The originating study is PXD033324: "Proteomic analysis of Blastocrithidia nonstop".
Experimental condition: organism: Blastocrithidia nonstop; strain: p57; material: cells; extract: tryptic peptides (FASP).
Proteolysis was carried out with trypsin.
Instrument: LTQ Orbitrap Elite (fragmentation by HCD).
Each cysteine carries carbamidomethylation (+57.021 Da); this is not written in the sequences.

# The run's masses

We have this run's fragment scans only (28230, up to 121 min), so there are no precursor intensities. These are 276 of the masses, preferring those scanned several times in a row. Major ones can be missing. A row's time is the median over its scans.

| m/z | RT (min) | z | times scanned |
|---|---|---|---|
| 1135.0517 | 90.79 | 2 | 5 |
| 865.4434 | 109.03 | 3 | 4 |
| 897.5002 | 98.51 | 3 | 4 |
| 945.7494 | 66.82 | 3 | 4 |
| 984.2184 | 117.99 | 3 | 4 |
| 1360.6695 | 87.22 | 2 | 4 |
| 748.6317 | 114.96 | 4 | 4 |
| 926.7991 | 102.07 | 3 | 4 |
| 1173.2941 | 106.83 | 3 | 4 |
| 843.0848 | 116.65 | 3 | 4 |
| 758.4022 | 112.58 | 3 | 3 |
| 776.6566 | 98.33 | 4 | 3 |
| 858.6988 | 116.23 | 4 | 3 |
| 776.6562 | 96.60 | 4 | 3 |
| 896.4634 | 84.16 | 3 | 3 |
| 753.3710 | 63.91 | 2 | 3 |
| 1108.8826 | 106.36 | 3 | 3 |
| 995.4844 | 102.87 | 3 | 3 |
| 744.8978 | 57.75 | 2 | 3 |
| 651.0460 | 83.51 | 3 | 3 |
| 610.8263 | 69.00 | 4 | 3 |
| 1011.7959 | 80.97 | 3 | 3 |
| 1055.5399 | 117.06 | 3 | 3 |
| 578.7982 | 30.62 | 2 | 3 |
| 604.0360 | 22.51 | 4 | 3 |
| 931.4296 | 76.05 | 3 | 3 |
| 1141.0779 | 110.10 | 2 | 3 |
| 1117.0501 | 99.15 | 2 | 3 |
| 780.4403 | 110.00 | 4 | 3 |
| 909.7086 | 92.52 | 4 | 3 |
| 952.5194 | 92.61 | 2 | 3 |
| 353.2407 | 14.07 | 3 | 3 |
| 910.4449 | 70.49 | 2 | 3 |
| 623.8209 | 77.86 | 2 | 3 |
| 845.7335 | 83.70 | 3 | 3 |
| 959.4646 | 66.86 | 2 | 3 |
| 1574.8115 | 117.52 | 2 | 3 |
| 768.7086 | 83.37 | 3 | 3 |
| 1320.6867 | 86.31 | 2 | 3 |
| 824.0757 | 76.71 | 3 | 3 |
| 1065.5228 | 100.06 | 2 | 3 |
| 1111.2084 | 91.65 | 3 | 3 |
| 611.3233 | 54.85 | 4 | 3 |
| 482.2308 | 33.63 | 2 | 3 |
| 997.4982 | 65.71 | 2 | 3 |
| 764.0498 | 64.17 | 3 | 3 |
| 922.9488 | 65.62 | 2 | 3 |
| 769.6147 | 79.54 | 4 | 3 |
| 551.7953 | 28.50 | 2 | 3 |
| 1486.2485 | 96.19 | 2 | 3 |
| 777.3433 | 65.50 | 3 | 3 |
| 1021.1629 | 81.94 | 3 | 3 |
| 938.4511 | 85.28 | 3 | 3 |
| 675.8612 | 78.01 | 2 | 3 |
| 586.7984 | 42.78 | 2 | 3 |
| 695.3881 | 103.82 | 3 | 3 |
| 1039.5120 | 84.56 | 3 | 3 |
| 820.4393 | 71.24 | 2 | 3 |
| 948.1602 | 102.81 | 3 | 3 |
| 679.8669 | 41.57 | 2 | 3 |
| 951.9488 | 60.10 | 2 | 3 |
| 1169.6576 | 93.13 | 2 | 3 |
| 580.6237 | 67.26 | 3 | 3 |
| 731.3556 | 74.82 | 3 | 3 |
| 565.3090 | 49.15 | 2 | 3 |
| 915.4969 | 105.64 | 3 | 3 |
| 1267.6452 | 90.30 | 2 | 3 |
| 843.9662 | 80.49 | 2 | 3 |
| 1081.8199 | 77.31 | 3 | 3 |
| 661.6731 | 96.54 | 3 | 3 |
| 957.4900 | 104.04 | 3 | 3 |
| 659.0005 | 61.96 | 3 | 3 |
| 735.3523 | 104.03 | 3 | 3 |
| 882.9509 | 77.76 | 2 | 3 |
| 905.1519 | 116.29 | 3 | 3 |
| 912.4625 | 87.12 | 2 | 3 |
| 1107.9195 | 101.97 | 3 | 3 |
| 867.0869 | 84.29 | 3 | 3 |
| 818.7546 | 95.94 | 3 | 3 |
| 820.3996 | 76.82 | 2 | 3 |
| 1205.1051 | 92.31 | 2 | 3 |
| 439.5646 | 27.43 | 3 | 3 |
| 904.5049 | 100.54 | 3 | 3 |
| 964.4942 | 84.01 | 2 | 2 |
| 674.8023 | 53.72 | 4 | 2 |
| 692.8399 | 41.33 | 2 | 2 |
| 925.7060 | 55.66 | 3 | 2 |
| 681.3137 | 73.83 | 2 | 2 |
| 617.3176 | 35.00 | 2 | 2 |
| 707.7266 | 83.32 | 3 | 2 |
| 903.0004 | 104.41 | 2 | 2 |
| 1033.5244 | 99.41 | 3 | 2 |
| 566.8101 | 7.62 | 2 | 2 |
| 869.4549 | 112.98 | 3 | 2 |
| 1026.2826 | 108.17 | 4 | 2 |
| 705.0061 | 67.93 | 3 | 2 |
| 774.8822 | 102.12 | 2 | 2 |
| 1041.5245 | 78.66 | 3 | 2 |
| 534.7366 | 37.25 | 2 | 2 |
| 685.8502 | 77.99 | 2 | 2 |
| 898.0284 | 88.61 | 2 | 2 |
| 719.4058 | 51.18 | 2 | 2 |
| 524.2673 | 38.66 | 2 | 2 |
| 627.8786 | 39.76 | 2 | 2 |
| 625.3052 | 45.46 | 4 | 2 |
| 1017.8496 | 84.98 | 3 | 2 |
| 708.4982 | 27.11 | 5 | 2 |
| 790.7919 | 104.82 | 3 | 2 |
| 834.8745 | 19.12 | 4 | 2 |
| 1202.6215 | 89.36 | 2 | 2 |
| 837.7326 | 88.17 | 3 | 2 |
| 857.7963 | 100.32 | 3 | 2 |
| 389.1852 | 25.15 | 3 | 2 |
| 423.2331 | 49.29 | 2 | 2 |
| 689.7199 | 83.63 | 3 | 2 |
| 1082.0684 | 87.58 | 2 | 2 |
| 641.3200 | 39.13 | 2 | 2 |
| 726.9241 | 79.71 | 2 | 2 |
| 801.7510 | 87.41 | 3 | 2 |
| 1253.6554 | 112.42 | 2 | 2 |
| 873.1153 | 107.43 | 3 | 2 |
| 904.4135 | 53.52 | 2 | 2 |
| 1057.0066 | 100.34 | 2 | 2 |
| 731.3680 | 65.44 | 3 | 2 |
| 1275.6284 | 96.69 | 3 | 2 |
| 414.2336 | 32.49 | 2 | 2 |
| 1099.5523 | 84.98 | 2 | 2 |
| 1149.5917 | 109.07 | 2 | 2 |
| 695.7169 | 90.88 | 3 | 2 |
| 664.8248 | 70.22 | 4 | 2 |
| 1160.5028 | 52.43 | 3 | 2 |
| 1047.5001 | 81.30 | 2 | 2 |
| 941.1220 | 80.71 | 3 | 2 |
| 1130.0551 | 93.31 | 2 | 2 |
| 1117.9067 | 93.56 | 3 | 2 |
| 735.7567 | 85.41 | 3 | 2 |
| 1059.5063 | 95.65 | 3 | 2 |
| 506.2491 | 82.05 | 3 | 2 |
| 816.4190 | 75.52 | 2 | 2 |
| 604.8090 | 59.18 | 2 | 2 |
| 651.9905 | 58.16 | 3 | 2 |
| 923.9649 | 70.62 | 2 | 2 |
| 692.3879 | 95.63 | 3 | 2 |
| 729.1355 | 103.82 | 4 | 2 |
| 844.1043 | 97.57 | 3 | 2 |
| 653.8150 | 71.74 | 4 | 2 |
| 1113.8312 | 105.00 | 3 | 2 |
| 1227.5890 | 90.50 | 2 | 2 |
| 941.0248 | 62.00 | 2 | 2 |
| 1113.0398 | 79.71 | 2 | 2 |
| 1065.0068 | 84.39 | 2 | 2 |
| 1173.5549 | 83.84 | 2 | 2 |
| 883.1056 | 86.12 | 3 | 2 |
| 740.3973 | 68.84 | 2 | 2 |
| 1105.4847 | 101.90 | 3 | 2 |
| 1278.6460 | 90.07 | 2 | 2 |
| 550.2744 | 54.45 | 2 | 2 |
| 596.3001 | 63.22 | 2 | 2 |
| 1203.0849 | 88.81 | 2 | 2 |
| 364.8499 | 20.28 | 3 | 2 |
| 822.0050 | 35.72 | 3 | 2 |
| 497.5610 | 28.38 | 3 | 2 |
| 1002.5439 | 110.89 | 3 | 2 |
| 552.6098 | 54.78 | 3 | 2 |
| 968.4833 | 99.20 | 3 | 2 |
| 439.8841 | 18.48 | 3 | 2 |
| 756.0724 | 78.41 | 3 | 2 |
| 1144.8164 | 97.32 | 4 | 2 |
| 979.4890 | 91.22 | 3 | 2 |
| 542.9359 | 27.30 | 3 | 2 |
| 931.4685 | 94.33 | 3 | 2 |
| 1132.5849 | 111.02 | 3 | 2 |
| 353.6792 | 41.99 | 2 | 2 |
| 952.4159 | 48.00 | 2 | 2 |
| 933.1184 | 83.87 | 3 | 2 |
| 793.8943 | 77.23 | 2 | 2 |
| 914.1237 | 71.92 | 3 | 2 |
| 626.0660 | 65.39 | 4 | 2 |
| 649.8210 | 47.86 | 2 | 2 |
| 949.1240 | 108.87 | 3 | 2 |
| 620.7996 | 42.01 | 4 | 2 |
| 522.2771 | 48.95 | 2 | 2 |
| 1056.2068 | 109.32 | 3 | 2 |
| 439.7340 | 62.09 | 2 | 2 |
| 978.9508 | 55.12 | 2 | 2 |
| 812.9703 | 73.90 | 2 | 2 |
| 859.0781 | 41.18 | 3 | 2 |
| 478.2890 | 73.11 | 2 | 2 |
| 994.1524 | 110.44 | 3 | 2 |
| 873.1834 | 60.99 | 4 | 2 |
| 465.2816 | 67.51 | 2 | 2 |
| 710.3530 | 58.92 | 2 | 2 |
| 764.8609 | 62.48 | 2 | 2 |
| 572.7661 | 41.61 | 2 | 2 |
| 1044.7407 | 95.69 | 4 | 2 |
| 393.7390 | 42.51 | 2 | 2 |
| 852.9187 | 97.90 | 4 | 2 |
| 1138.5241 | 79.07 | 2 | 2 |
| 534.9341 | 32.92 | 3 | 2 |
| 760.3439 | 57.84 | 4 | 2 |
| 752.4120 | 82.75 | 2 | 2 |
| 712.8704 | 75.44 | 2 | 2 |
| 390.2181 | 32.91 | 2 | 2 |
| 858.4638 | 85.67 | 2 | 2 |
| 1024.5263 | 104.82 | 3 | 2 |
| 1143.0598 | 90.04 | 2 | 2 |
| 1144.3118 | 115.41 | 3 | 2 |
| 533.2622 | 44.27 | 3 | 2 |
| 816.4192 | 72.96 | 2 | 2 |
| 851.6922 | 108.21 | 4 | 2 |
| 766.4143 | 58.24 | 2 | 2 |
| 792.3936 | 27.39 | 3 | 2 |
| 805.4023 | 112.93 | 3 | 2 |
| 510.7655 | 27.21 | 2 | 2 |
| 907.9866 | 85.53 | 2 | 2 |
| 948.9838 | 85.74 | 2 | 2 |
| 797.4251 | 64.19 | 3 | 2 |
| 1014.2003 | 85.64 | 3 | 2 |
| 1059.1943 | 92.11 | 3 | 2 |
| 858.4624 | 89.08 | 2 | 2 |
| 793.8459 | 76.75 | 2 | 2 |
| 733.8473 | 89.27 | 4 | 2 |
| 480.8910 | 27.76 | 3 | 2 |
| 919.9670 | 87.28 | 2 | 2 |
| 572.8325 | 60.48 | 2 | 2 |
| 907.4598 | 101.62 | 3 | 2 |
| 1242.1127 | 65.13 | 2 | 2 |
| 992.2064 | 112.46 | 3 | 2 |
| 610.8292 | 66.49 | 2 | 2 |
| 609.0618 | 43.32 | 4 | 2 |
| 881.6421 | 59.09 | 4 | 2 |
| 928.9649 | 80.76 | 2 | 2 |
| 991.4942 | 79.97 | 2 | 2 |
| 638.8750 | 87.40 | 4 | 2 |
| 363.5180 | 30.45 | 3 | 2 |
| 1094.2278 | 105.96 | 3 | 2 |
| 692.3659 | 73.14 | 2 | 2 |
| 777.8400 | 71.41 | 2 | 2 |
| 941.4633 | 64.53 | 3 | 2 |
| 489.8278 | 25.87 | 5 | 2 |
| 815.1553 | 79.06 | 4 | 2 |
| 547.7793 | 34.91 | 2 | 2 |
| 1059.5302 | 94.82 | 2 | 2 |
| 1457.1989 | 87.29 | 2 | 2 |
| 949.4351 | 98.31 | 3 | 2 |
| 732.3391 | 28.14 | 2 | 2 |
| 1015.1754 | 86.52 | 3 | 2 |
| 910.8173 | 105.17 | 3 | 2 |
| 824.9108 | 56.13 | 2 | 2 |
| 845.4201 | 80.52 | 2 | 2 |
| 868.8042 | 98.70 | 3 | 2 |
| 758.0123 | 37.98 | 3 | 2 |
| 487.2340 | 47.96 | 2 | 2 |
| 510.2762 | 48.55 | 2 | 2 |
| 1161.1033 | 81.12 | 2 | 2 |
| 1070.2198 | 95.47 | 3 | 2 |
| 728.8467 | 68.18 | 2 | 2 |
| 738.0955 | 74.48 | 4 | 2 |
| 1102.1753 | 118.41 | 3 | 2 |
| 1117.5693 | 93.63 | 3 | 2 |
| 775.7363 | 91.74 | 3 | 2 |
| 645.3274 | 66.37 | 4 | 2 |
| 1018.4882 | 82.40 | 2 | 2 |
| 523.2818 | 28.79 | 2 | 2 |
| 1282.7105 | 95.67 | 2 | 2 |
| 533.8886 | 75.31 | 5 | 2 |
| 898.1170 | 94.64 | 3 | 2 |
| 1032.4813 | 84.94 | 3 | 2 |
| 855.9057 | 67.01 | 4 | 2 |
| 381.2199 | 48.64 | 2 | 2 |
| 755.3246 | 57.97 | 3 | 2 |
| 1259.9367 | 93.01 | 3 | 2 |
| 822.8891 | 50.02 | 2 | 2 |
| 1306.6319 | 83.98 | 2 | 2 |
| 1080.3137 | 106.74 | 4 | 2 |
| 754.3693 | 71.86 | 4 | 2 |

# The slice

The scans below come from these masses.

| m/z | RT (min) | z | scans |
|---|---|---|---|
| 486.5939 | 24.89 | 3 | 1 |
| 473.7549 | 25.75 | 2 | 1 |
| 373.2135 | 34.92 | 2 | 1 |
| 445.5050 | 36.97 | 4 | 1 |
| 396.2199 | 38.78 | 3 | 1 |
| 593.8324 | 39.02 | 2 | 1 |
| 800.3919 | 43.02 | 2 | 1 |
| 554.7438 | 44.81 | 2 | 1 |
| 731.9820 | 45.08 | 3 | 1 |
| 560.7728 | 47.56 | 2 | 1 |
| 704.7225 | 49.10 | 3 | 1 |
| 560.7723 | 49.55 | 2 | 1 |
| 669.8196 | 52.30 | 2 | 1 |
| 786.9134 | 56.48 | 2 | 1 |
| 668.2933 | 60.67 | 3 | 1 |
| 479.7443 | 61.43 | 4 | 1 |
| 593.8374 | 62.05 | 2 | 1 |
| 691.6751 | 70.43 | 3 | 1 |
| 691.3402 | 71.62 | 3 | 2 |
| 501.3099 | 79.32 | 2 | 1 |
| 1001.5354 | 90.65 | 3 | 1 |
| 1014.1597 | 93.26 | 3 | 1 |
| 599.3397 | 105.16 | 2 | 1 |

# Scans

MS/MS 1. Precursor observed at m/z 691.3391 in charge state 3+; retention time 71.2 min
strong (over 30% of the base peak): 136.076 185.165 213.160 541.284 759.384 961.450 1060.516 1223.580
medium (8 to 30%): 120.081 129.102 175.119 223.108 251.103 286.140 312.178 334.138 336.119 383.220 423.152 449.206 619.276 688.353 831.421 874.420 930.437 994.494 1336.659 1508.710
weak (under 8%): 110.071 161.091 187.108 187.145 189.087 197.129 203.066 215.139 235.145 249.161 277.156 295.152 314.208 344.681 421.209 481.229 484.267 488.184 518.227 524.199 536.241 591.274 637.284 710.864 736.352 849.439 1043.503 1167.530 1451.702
Best candidate: ILSSYGDVYISDAFGTAHR
Chance of being right: 99%
Annotation: 175.119 -> y1, 312.178 -> y2, 383.220 -> y3, 484.267 -> y4, 541.284 -> y5, 688.353 -> y6, 344.681 -> y6(2+), 759.384 -> y7, 874.420 -> y8, 961.450 -> y9, 481.229 -> y9(2+), 1336.659 -> y12, 1451.702 -> y13, 1508.710 -> y14, 314.208 -> b3, 736.352 -> b7, 295.152 -> y2-NH3, 203.066 -> internal-SD, 223.108 -> internal-SY-CO, 249.161 -> internal-YI-CO, 251.103 -> internal-SY, 277.156 -> internal-YI, 334.138 -> internal-DAF, 336.119 -> internal-YGD, 423.152 -> internal-SYGD, 110.071 -> Imm-H, 120.081 -> Imm-F, 136.076 -> Imm-Y

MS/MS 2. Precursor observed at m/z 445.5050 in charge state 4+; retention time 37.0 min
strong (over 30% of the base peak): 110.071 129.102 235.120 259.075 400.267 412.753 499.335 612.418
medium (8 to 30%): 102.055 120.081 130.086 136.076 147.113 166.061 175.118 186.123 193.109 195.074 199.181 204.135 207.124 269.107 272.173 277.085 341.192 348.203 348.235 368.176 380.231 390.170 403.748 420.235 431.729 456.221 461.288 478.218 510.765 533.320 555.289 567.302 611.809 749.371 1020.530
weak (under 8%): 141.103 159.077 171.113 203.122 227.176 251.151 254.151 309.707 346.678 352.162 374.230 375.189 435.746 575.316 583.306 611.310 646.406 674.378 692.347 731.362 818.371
Best candidate: GKPHLIIGTIGHVDHGK
Chance of being right: 99%
Annotation: 147.113 -> y1, 204.135 -> y2, 341.192 -> y3, 456.221 -> y4, 555.289 -> y5, 692.347 -> y6, 346.678 -> y6(2+), 749.371 -> y7, 375.189 -> y7(2+), 431.729 -> y8(2+), 1020.530 -> y10, 510.765 -> y10(2+), 567.302 -> y11(2+), 186.123 -> b2, 420.235 -> b4, 533.320 -> b5, 646.406 -> b6, 129.102 -> y1-H2O, 130.086 -> y1-NH3, 731.362 -> y7-H2O, 348.203 -> internal-PHL, 352.162 -> internal-HVD, 461.288 -> internal-PHLI, 110.071 -> Imm-H

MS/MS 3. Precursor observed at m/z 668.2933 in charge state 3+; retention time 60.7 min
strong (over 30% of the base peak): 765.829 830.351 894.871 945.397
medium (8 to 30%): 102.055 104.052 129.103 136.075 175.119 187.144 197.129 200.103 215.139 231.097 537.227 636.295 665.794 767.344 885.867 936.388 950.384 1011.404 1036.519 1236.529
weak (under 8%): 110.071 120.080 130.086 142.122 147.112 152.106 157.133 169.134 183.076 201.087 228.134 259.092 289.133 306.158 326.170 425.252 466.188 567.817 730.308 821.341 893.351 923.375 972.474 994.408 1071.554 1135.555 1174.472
Best candidate: LTEEAERYDEMVACMR
Chance of being right: 99%
Annotation: 175.119 -> y1, 306.158 -> y2, 466.188 -> y3, 537.227 -> y4, 636.295 -> y5, 767.344 -> y6, 1011.404 -> y8, 1174.472 -> y9, 665.794 -> y10(2+), 730.308 -> y11(2+), 765.829 -> y12(2+), 830.351 -> y13(2+), 894.871 -> y14(2+), 945.397 -> y15(2+), 215.139 -> b2, 1236.529 -> b10, 289.133 -> y2-NH3, 821.341 -> y13-H2O(2+), 885.867 -> y14-H2O(2+), 936.388 -> y15-H2O(2+), 197.129 -> b2-H2O, 326.170 -> b3-H2O, 187.144 -> a2, 183.076 -> internal-EA-H2O, 201.087 -> internal-EA, 231.097 -> internal-TE, 259.092 -> internal-EE, 102.055 -> Imm-E, 104.052 -> Imm-M, 136.075 -> Imm-Y

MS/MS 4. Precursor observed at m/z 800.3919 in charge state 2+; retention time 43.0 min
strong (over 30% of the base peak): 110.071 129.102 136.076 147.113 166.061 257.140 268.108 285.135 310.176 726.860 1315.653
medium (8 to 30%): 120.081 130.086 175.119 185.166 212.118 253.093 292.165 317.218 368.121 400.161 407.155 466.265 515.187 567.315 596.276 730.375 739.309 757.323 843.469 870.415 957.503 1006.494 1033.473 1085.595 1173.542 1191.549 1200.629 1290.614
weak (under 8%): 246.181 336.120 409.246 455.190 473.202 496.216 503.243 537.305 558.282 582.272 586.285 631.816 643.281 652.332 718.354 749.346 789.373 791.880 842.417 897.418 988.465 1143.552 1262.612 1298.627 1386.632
Best candidate: FHDDKNLYTGVYK
Chance of being right: 99%
Annotation: 147.113 -> y1, 310.176 -> y2, 409.246 -> y3, 466.265 -> y4, 567.315 -> y5, 730.375 -> y6, 843.469 -> y7, 957.503 -> y8, 1085.595 -> y9, 1200.629 -> y10, 1315.653 -> y11, 726.860 -> y12(2+), 285.135 -> b2, 400.161 -> b3, 515.187 -> b4, 643.281 -> b5, 757.323 -> b6, 870.415 -> b7, 1033.473 -> b8, 1191.549 -> b10, 596.276 -> b10(2+), 1290.614 -> b11, 129.102 -> y1-H2O, 130.086 -> y1-NH3, 292.165 -> y2-H2O, 1298.627 -> y11-NH3, 718.354 -> y12-NH3(2+), 739.309 -> b6-H2O, 1173.542 -> b10-H2O, 257.140 -> a2, 842.417 -> a7, 1262.612 -> a11, 791.880 -> p-NH3(2+), 253.093 -> internal-HD, 368.121 -> internal-HDD, 473.202 -> internal-DDKN, 496.216 -> internal-HDDK, 110.071 -> Imm-H, 120.081 -> Imm-F, 136.076 -> Imm-Y

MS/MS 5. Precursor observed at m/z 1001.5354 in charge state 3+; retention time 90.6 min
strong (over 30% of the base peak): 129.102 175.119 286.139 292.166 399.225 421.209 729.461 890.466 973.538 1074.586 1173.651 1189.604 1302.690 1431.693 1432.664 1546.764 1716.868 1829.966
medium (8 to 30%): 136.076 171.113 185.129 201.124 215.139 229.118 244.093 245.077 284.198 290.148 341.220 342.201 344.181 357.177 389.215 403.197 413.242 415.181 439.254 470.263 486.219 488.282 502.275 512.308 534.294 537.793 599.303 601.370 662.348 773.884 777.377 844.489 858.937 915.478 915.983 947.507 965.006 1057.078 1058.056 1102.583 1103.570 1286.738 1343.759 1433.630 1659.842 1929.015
Best candidate: YKELQDIIAVLGIDELSEEDK[+14.0157]VVVDR
Chance of being right: 60%
Annotation: 175.119 -> y1, 290.148 -> y2, 389.215 -> y3, 488.282 -> y4, 729.461 -> y6, 844.489 -> y7, 973.538 -> y8, 1102.583 -> y9, 1189.604 -> y10, 1302.690 -> y11, 1546.764 -> y13, 773.884 -> y13(2+), 1659.842 -> y14, 1716.868 -> y15, 858.937 -> y15(2+), 1829.966 -> y16, 915.478 -> y16(2+), 1929.015 -> y17, 965.006 -> y17(2+), 1057.078 -> y19(2+), 292.166 -> b2, 421.209 -> b3, 534.294 -> b4, 662.348 -> b5, 777.377 -> b6, 890.466 -> b7, 502.275 -> b8(2+), 1074.586 -> b9, 537.793 -> b9(2+), 1173.651 -> b10, 1286.738 -> b11, 1343.759 -> b12, 403.197 -> b3-H2O, 171.113 -> internal-AV, 185.129 -> internal-IA, 201.124 -> internal-LS, 229.118 -> internal-DI, 244.093 -> internal-QD, 245.077 -> internal-DE, 284.198 -> internal-IAV, 286.139 -> internal-GID, 341.220 -> internal-AVLG, 342.201 -> internal-DII, 357.177 -> internal-LQD, 399.225 -> internal-LGID, 413.242 -> internal-DIIA, 415.181 -> internal-GIDE, 470.263 -> internal-LQDI, 486.219 -> internal-ELQD, 136.076 -> Imm-Y, 915.983 -> y16(2+) iso1

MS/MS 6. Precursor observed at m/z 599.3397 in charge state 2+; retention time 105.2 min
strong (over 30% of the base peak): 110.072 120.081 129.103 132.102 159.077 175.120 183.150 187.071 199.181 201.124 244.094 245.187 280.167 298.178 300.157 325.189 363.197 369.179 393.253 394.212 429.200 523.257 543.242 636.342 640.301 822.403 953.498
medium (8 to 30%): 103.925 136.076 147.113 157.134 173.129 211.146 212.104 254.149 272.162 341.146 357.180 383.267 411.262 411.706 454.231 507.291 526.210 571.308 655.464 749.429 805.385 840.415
Best candidate: DAIENPLSLLL
Chance of being right: 99%
Annotation: 132.102 -> y1, 245.187 -> y2, 187.071 -> b2, 300.157 -> b3, 429.200 -> b4, 543.242 -> b5, 640.301 -> b6, 840.415 -> b8, 953.498 -> b9, 526.210 -> b5-NH3, 822.403 -> b8-H2O, 159.077 -> a2, 272.162 -> a3, 280.167 -> internal-PLS-H2O, 298.178 -> internal-PLS, 325.189 -> internal-NPL, 341.146 -> internal-ENP, 357.180 -> internal-IEN, 411.262 -> internal-PLSL, 454.231 -> internal-IENP

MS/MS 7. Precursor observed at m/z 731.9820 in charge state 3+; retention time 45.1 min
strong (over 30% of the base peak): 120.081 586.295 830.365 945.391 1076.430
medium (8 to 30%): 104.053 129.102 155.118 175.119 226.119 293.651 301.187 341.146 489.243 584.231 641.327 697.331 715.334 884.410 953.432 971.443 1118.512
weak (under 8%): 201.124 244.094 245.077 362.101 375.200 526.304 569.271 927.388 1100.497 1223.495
Best candidate: KTAPQDQDSFMDDEPNAER
Chance of being right: 99%
Annotation: 175.119 -> y1, 375.200 -> y3, 489.243 -> y4, 586.295 -> y5, 293.651 -> y5(2+), 715.334 -> y6, 830.365 -> y7, 945.391 -> y8, 1076.430 -> y9, 1223.495 -> y10, 301.187 -> b3, 526.304 -> b5, 641.327 -> b6, 884.410 -> b8, 971.443 -> b9, 1118.512 -> b10, 569.271 -> y5-NH3, 697.331 -> y6-H2O, 927.388 -> y8-H2O, 953.432 -> b9-H2O, 1100.497 -> b10-H2O, 226.119 -> internal-PQ, 244.094 -> internal-QD, 245.077 -> internal-DE, 341.146 -> internal-PQD, 362.101 -> internal-MDD, 584.231 -> internal-PQDQD, 104.053 -> Imm-M, 120.081 -> Imm-F

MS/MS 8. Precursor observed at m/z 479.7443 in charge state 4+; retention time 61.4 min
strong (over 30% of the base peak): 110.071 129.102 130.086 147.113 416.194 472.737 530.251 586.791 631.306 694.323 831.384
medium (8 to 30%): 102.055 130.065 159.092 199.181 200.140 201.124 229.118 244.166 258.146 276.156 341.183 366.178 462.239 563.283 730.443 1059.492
Best candidate: TKEGTNIIDLHMTWEK
Chance of being right: 99%
Annotation: 147.113 -> y1, 276.156 -> y2, 462.239 -> y3, 563.283 -> y4, 694.323 -> y5, 831.384 -> y6, 416.194 -> y6(2+), 472.737 -> y7(2+), 1059.492 -> y8, 530.251 -> y8(2+), 586.791 -> y9(2+), 631.306 -> b6, 129.102 -> y1-H2O, 130.086 -> y1-NH3, 258.146 -> y2-H2O, 341.183 -> b3-H2O, 201.124 -> internal-ID-CO, 229.118 -> internal-ID, 366.178 -> internal-DLH, 102.055 -> Imm-E, 110.071 -> Imm-H, 159.092 -> Imm-W

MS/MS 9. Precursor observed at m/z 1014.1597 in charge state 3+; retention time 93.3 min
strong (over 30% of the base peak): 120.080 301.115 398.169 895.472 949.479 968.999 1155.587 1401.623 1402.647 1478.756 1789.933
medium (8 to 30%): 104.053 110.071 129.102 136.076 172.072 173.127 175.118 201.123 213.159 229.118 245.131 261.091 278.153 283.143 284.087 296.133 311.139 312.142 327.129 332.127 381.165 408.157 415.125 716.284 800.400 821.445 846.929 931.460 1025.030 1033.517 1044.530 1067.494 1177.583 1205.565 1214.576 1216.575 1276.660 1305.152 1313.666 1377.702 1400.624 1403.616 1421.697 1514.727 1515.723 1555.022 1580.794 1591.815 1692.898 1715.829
Best candidate: GNEMAEVLMEFPTLTTVIDGREESIMK
Chance of being right: 99%
Annotation: 278.153 -> y2, 949.479 -> y8, 1177.583 -> y10, 1276.660 -> y11, 1377.702 -> y12, 1478.756 -> y13, 1591.815 -> y14, 1692.898 -> y15, 846.929 -> y15(2+), 1789.933 -> y16, 895.472 -> y16(2+), 968.999 -> y17(2+), 1033.517 -> y18(2+), 1155.587 -> y20(2+), 1305.152 -> y23(2+), 172.072 -> b2, 301.115 -> b3, 129.102 -> y1-H2O, 931.460 -> y8-H2O, 1025.030 -> y18-NH3(2+), 284.087 -> b3-NH3, 415.125 -> b4-NH3, 173.127 -> internal-TV-CO, 201.123 -> internal-TV, 213.159 -> internal-VL, 229.118 -> internal-EV, 245.131 -> internal-LM, 261.091 -> internal-EM, 332.127 -> internal-EMA, 408.157 -> internal-MEF, 104.053 -> Imm-M, 120.080 -> Imm-F

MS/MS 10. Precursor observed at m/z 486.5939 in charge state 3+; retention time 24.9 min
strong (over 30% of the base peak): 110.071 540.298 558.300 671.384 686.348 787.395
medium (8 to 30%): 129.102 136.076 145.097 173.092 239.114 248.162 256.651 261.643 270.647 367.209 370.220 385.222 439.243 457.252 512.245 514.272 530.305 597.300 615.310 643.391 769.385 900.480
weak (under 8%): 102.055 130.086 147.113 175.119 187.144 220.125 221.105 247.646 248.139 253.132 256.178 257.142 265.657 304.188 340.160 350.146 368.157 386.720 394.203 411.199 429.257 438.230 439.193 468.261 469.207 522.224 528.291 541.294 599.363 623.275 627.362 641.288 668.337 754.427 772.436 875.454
Best candidate: unidentified

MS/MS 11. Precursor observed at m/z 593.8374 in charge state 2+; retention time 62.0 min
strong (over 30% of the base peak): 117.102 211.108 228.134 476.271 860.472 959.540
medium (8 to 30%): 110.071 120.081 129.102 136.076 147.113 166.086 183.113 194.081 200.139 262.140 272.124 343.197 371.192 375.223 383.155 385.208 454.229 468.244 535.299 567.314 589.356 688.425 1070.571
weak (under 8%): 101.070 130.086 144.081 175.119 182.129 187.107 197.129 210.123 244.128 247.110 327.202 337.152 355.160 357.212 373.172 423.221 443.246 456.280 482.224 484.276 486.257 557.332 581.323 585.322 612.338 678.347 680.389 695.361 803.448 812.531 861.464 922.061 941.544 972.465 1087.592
Best candidate: VQVGDVITIDK
Chance of being right: 99%
Annotation: 147.113 -> y1, 262.140 -> y2, 375.223 -> y3, 476.271 -> y4, 589.356 -> y5, 688.425 -> y6, 803.448 -> y7, 860.472 -> y8, 959.540 -> y9, 1087.592 -> y10, 228.134 -> b2, 327.202 -> b3, 129.102 -> y1-H2O, 130.086 -> y1-NH3, 244.128 -> y2-H2O, 357.212 -> y3-H2O, 1070.571 -> y10-NH3, 535.299 -> y10-H2O(2+), 210.123 -> b2-H2O, 211.108 -> b2-NH3, 482.224 -> b5-NH3, 200.139 -> a2, 585.322 -> p-NH3(2+), 272.124 -> internal-VGD, 371.192 -> internal-VGDV, 385.208 -> internal-GDVI, 101.070 -> Imm-Q

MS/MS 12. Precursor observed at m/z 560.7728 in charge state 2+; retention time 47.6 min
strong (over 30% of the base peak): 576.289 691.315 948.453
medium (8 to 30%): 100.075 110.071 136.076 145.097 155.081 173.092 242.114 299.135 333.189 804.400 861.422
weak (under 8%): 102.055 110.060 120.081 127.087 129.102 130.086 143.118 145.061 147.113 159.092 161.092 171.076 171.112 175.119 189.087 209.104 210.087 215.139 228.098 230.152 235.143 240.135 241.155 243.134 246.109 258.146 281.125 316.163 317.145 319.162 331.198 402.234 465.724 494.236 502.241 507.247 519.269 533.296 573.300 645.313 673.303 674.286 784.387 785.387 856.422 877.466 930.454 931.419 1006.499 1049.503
Best candidate: ATSGIN[+0.9840]GWGTR
Chance of being right: 99%
Annotation: 175.119 -> y1, 333.189 -> y3, 519.269 -> y4, 576.289 -> y5, 691.315 -> y6, 804.400 -> y7, 861.422 -> y8, 948.453 -> y9, 1049.503 -> y10, 173.092 -> b2, 317.145 -> b4, 316.163 -> y3-NH3, 502.241 -> y4-NH3, 673.303 -> y6-H2O, 674.286 -> y6-NH3, 931.419 -> y9-NH3, 465.724 -> y9-H2O(2+), 155.081 -> b2-H2O, 242.114 -> b3-H2O, 299.135 -> b4-H2O, 145.097 -> a2, 143.118 -> internal-GI-CO, 145.061 -> internal-SG, 161.092 -> internal-TS-CO, 171.076 -> internal-TS-H2O, 171.112 -> internal-GI, 189.087 -> internal-TS, 228.098 -> internal-TSG-H2O, 240.135 -> internal-SGI-H2O, 246.109 -> internal-TSG, 258.146 -> internal-SGI, 159.092 -> Imm-W

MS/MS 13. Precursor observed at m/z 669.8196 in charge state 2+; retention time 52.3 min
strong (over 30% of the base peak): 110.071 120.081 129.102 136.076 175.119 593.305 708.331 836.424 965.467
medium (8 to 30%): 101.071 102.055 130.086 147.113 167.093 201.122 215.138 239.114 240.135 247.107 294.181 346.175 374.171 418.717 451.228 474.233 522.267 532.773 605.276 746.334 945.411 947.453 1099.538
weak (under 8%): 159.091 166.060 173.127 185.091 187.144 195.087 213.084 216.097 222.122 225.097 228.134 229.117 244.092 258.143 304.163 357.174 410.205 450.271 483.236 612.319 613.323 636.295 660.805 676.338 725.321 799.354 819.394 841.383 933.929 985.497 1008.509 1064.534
Best candidate: [-17.0265]-QYVEKDAAFER
Chance of being right: 99%
Annotation: 175.119 -> y1, 304.163 -> y2, 451.228 -> y3, 522.267 -> y4, 593.305 -> y5, 708.331 -> y6, 836.424 -> y7, 418.717 -> y7(2+), 965.467 -> y8, 483.236 -> y8(2+), 1064.534 -> y9, 532.773 -> y9(2+), 374.171 -> b3, 746.334 -> b6, 819.394 -> y7-NH3, 410.205 -> y7-NH3(2+), 947.453 -> y8-H2O, 474.233 -> y8-H2O(2+), 799.354 -> b7-H2O, 247.107 -> a2, 346.175 -> a3, 201.122 -> internal-VE-CO, 229.117 -> internal-VE, 240.135 -> internal-EK-H2O, 258.143 -> internal-EK, 101.071 -> Imm-Q, 102.055 -> Imm-E, 120.081 -> Imm-F, 136.076 -> Imm-Y

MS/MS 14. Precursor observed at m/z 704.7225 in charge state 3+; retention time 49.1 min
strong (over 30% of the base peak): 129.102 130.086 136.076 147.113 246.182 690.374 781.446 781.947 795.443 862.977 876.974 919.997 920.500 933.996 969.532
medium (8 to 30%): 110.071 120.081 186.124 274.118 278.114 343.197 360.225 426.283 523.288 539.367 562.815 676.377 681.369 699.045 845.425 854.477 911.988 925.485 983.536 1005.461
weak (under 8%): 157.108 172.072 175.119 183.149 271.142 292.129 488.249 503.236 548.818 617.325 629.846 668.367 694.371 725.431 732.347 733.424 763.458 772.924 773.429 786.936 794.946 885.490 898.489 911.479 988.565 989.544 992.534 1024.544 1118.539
Best candidate: RGVIIGEENRPGTPIYNVK
Chance of being right: 99%
Annotation: 147.113 -> y1, 246.182 -> y2, 360.225 -> y3, 523.288 -> y4, 733.424 -> y6, 629.846 -> y11(2+), 694.371 -> y12(2+), 426.283 -> b4, 539.367 -> b5, 725.431 -> b7, 854.477 -> b8, 562.815 -> b10(2+), 690.374 -> b13(2+), 795.443 -> b15(2+), 876.974 -> b16(2+), 933.996 -> b17(2+), 983.536 -> b18(2+), 129.102 -> y1-H2O, 130.086 -> y1-NH3, 343.197 -> y3-NH3, 969.532 -> y18-H2O(2+), 681.369 -> b13-H2O(2+), 786.936 -> b15-NH3(2+), 925.485 -> b17-NH3(2+), 699.045 -> p-NH3(3+), 278.114 -> internal-YN, 488.249 -> internal-PIYN, 136.076 -> Imm-Y

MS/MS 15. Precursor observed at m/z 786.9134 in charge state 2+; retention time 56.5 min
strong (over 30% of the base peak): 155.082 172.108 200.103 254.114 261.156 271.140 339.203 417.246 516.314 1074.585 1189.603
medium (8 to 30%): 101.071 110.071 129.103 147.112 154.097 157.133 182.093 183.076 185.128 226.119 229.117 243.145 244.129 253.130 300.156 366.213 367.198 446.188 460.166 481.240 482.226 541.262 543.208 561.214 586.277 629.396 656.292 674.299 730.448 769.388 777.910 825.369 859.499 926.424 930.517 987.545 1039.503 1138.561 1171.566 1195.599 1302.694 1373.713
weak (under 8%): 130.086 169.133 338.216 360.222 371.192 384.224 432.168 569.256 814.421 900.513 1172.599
Best candidate: QAAIDSGAETIVGVNK
Chance of being right: 99%
Annotation: 147.112 -> y1, 261.156 -> y2, 360.222 -> y3, 417.246 -> y4, 516.314 -> y5, 629.396 -> y6, 730.448 -> y7, 859.499 -> y8, 930.517 -> y9, 987.545 -> y10, 1074.585 -> y11, 1189.603 -> y12, 1302.694 -> y13, 1373.713 -> y14, 200.103 -> b2, 271.140 -> b3, 384.224 -> b4, 586.277 -> b6, 129.103 -> y1-H2O, 130.086 -> y1-NH3, 244.129 -> y2-NH3, 1172.599 -> y12-NH3, 182.093 -> b2-H2O, 183.076 -> b2-NH3, 253.130 -> b3-H2O, 254.114 -> b3-NH3, 366.213 -> b4-H2O, 367.198 -> b4-NH3, 481.240 -> b5-H2O, 482.226 -> b5-NH3, 569.256 -> b6-NH3, 825.369 -> b9-H2O, 926.424 -> b10-H2O, 1039.503 -> b11-H2O, 1138.561 -> b12-H2O, 1195.599 -> b13-H2O, 101.071 -> a1, 172.108 -> a2, 243.145 -> a3, 777.910 -> p-H2O(2+), 157.133 -> internal-AI-CO, 185.128 -> internal-AI, 229.117 -> internal-ID, 300.156 -> internal-AID, 371.192 -> internal-AAID

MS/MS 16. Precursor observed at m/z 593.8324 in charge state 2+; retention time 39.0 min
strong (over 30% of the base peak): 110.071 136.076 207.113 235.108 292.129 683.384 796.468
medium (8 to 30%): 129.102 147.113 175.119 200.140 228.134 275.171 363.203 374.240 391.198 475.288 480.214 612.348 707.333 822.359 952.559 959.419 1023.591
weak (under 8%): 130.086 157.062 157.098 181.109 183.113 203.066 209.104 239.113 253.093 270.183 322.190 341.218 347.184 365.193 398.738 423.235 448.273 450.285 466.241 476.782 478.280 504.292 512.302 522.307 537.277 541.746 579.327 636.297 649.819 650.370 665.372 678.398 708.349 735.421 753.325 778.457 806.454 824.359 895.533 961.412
Best candidate: YAGVIAHTVGAK
Chance of being right: 99%
Annotation: 147.113 -> y1, 275.171 -> y3, 374.240 -> y4, 475.288 -> y5, 612.348 -> y6, 683.384 -> y7, 796.468 -> y8, 398.738 -> y8(2+), 895.533 -> y9, 448.273 -> y9(2+), 952.559 -> y10, 476.782 -> y10(2+), 1023.591 -> y11, 512.302 -> y11(2+), 235.108 -> b2, 292.129 -> b3, 391.198 -> b4, 129.102 -> y1-H2O, 130.086 -> y1-NH3, 200.140 -> y2-H2O, 665.372 -> y7-H2O, 778.457 -> y8-H2O, 207.113 -> a2, 363.203 -> a4, 157.098 -> internal-GV, 181.109 -> internal-AH-CO, 209.104 -> internal-AH, 239.113 -> internal-HT, 270.183 -> internal-GVI, 322.190 -> internal-IAH, 341.218 -> internal-AGVI, 423.235 -> internal-IAHT, 110.071 -> Imm-H, 136.076 -> Imm-Y
Apparently also in the isolation window: NLHDAMCVAR [z=2] - 175.119 -> y1, 228.134 -> b2, 365.193 -> b3, 636.297 -> y5, 707.333 -> y6, 822.359 -> y7, 959.419 -> y8

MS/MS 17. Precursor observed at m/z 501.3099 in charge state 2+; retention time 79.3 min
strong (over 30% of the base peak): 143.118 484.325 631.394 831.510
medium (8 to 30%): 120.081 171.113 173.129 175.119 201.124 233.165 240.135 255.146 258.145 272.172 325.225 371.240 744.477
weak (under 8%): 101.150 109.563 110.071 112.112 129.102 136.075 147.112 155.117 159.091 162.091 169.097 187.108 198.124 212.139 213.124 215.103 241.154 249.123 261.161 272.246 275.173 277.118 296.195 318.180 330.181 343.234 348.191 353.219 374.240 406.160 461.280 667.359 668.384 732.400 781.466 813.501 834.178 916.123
Best candidate: GLSLFLVPR
Chance of being right: 50%
Also possible: GISLFLVPR (50%)
Mass alone cannot separate the I and L versions.
Annotation (best match): 175.119 -> y1, 272.172 -> y2, 371.240 -> y3, 484.325 -> y4, 744.477 -> y6, 831.510 -> y7, 171.113 -> b2, 258.145 -> b3, 255.146 -> y2-NH3, 813.501 -> y7-H2O, 240.135 -> b3-H2O, 353.219 -> b4-H2O, 143.118 -> a2, 173.129 -> internal-LS-CO, 201.124 -> internal-LS, 233.165 -> internal-LF-CO, 261.161 -> internal-LF, 330.181 -> internal-SLF-H2O, 348.191 -> internal-SLF, 120.081 -> Imm-F

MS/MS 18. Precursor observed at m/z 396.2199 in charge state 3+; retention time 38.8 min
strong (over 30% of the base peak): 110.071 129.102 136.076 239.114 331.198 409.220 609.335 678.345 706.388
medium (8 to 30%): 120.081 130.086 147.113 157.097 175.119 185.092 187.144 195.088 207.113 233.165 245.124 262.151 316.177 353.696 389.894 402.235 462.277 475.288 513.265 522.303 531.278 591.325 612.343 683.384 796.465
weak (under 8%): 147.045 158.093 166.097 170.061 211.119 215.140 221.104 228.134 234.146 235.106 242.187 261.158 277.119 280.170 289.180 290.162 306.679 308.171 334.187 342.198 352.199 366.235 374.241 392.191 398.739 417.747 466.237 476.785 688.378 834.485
Same neutral mass as scan 16, at another charge and at about the same time. The peaks in common include scan 16's y1, y4, y5, y6, y7, y8, y8(2+) and y10(2+).
Best candidate: YAGVIAHTVGAK
Chance of being right: 80%
Annotation: 147.113 -> y1, 374.241 -> y4, 475.288 -> y5, 612.343 -> y6, 306.679 -> y6(2+), 683.384 -> y7, 342.198 -> y7(2+), 796.465 -> y8, 398.739 -> y8(2+), 476.785 -> y10(2+), 235.106 -> b2, 129.102 -> y1-H2O, 130.086 -> y1-NH3, 207.113 -> a2, 228.134 -> internal-AGV, 409.220 -> internal-AHTV, 110.071 -> Imm-H, 136.076 -> Imm-Y

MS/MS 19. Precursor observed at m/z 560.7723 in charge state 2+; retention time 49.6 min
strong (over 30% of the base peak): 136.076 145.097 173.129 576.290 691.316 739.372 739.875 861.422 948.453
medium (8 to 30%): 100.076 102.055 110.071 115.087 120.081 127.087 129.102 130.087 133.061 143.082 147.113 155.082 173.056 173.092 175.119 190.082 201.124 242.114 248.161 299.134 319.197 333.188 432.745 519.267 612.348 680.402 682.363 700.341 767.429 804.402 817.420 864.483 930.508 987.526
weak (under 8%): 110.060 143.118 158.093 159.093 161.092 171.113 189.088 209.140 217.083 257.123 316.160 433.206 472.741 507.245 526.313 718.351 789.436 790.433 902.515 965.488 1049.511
The same precursor as scan 12, but 2 min later. Shared peaks include that scan's y1, y3, y4, y5, y6, y7, y8 and y9.
Best candidate: ATSGIN[+0.9840]GWGTR
Chance of being right: 99%
Annotation: 175.119 -> y1, 333.188 -> y3, 519.267 -> y4, 576.290 -> y5, 691.316 -> y6, 804.402 -> y7, 861.422 -> y8, 948.453 -> y9, 173.092 -> b2, 158.093 -> y1-NH3, 316.160 -> y3-NH3, 155.082 -> b2-H2O, 242.114 -> b3-H2O, 299.134 -> b4-H2O, 145.097 -> a2, 143.118 -> internal-GI-CO, 161.092 -> internal-TS-CO, 171.113 -> internal-GI, 173.056 -> internal-N[+0.9840]G, 189.088 -> internal-TS, 159.093 -> Imm-W

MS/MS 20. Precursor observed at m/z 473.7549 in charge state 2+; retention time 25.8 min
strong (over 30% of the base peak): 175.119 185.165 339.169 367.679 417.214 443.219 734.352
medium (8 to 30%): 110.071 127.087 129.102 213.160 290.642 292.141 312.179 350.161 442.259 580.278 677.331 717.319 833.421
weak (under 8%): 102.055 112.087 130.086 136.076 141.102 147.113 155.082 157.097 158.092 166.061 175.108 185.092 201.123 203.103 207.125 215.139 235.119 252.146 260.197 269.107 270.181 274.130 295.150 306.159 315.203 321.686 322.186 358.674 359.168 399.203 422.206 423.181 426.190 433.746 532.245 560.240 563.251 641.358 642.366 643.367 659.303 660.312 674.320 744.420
Best candidate: LVGPHMHR
Chance of being right: 99%
Annotation: 175.119 -> y1, 312.179 -> y2, 443.219 -> y3, 580.278 -> y4, 290.642 -> y4(2+), 677.331 -> y5, 339.169 -> y5(2+), 734.352 -> y6, 367.679 -> y6(2+), 833.421 -> y7, 417.214 -> y7(2+), 213.160 -> b2, 270.181 -> b3, 158.092 -> y1-NH3, 295.150 -> y2-NH3, 426.190 -> y3-NH3, 563.251 -> y4-NH3, 717.319 -> y6-NH3, 359.168 -> y6-NH3(2+), 185.165 -> a2, 127.087 -> internal-GP-CO, 129.102 -> internal-VG-CO, 155.082 -> internal-GP, 157.097 -> internal-VG, 207.125 -> internal-PH-CO, 235.119 -> internal-PH, 269.107 -> internal-HM, 292.141 -> internal-GPH, 423.181 -> internal-GPHM, 110.071 -> Imm-H, 112.087 -> Imm-R-NH3

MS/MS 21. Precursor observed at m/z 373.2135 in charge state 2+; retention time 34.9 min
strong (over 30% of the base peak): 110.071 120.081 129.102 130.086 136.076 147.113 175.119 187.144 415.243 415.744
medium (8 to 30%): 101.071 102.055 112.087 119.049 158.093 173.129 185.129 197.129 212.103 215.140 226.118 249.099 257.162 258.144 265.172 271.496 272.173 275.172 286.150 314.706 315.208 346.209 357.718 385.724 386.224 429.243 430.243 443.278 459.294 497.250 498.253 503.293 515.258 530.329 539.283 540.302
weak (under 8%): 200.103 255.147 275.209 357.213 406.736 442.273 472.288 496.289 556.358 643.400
Best candidate: no peptide assigned

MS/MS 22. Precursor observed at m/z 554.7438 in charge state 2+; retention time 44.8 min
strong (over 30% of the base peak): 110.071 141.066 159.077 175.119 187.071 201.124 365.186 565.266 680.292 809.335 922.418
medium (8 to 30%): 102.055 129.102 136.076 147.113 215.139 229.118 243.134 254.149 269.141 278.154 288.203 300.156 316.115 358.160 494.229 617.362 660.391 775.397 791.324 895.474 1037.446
Best candidate: ADLEDAEAM[+15.9949]K
Chance of being right: 99%
Annotation: 147.113 -> y1, 365.186 -> y3, 494.229 -> y4, 565.266 -> y5, 680.292 -> y6, 809.335 -> y7, 922.418 -> y8, 1037.446 -> y9, 187.071 -> b2, 300.156 -> b3, 129.102 -> y1-H2O, 791.324 -> y7-H2O, 159.077 -> a2, 201.124 -> internal-DL-CO, 215.139 -> internal-LE-CO, 229.118 -> internal-DL, 243.134 -> internal-LE, 316.115 -> internal-EDA, 358.160 -> internal-DLE, 102.055 -> Imm-E

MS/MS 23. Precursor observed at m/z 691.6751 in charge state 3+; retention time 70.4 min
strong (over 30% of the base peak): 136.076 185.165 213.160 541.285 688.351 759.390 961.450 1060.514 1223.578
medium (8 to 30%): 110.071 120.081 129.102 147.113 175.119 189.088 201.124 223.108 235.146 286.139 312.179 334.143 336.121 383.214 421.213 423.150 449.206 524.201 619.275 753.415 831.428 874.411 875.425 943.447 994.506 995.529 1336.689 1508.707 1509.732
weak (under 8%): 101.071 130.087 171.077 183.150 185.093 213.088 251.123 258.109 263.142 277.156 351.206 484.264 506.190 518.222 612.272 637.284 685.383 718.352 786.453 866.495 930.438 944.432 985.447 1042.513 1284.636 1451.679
Best candidate: ILSSYGDVYISDAFGTAHR isolated at M+1
Chance of being right: 99%
Annotation: 175.119 -> y1, 312.179 -> y2, 383.214 -> y3, 484.264 -> y4, 541.285 -> y5, 688.351 -> y6, 759.390 -> y7, 874.411 -> y8, 961.450 -> y9, 1451.679 -> y13, 1508.707 -> y14, 943.447 -> y9-H2O, 944.432 -> y9-NH3, 718.352 -> b7-H2O, 201.124 -> internal-LS, 277.156 -> internal-YI, 334.143 -> internal-DAF, 336.121 -> internal-YGD, 423.150 -> internal-SYGD, 110.071 -> Imm-H, 120.081 -> Imm-F, 136.076 -> Imm-Y

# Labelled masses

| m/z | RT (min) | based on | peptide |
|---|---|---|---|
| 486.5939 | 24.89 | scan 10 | no label |
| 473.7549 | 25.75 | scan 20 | LVGPHMHR |
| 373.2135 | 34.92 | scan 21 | no label |
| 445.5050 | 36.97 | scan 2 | GKPHLIIGTIGHVDHGK |
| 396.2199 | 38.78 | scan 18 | YAGVIAHTVGAK (uncertain) |
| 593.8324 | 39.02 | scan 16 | YAGVIAHTVGAK |
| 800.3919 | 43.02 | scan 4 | FHDDKNLYTGVYK |
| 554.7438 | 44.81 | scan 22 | ADLEDAEAM[+15.9949]K |
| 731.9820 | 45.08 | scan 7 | KTAPQDQDSFMDDEPNAER |
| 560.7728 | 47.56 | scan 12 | ATSGIN[+0.9840]GWGTR |
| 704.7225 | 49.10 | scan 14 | RGVIIGEENRPGTPIYNVK |
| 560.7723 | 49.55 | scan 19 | ATSGIN[+0.9840]GWGTR |
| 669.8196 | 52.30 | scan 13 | [-17.0265]-QYVEKDAAFER |
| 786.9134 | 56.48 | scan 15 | QAAIDSGAETIVGVNK |
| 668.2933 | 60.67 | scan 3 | LTEEAERYDEMVACMR |
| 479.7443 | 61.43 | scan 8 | TKEGTNIIDLHMTWEK |
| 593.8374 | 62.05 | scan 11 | VQVGDVITIDK |
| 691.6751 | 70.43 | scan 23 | ILSSYGDVYISDAFGTAHR isolated at M+1 |
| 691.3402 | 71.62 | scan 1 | ILSSYGDVYISDAFGTAHR |
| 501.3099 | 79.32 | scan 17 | GLSLFLVPR (I or L uncertain) |
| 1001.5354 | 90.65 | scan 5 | YKELQDIIAVLGIDELSEEDK[+14.0157]VVVDR (uncertain) |
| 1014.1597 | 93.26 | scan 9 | GNEMAEVLMEFPTLTTVIDGREESIMK |
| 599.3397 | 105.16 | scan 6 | DAIENPLSLLL |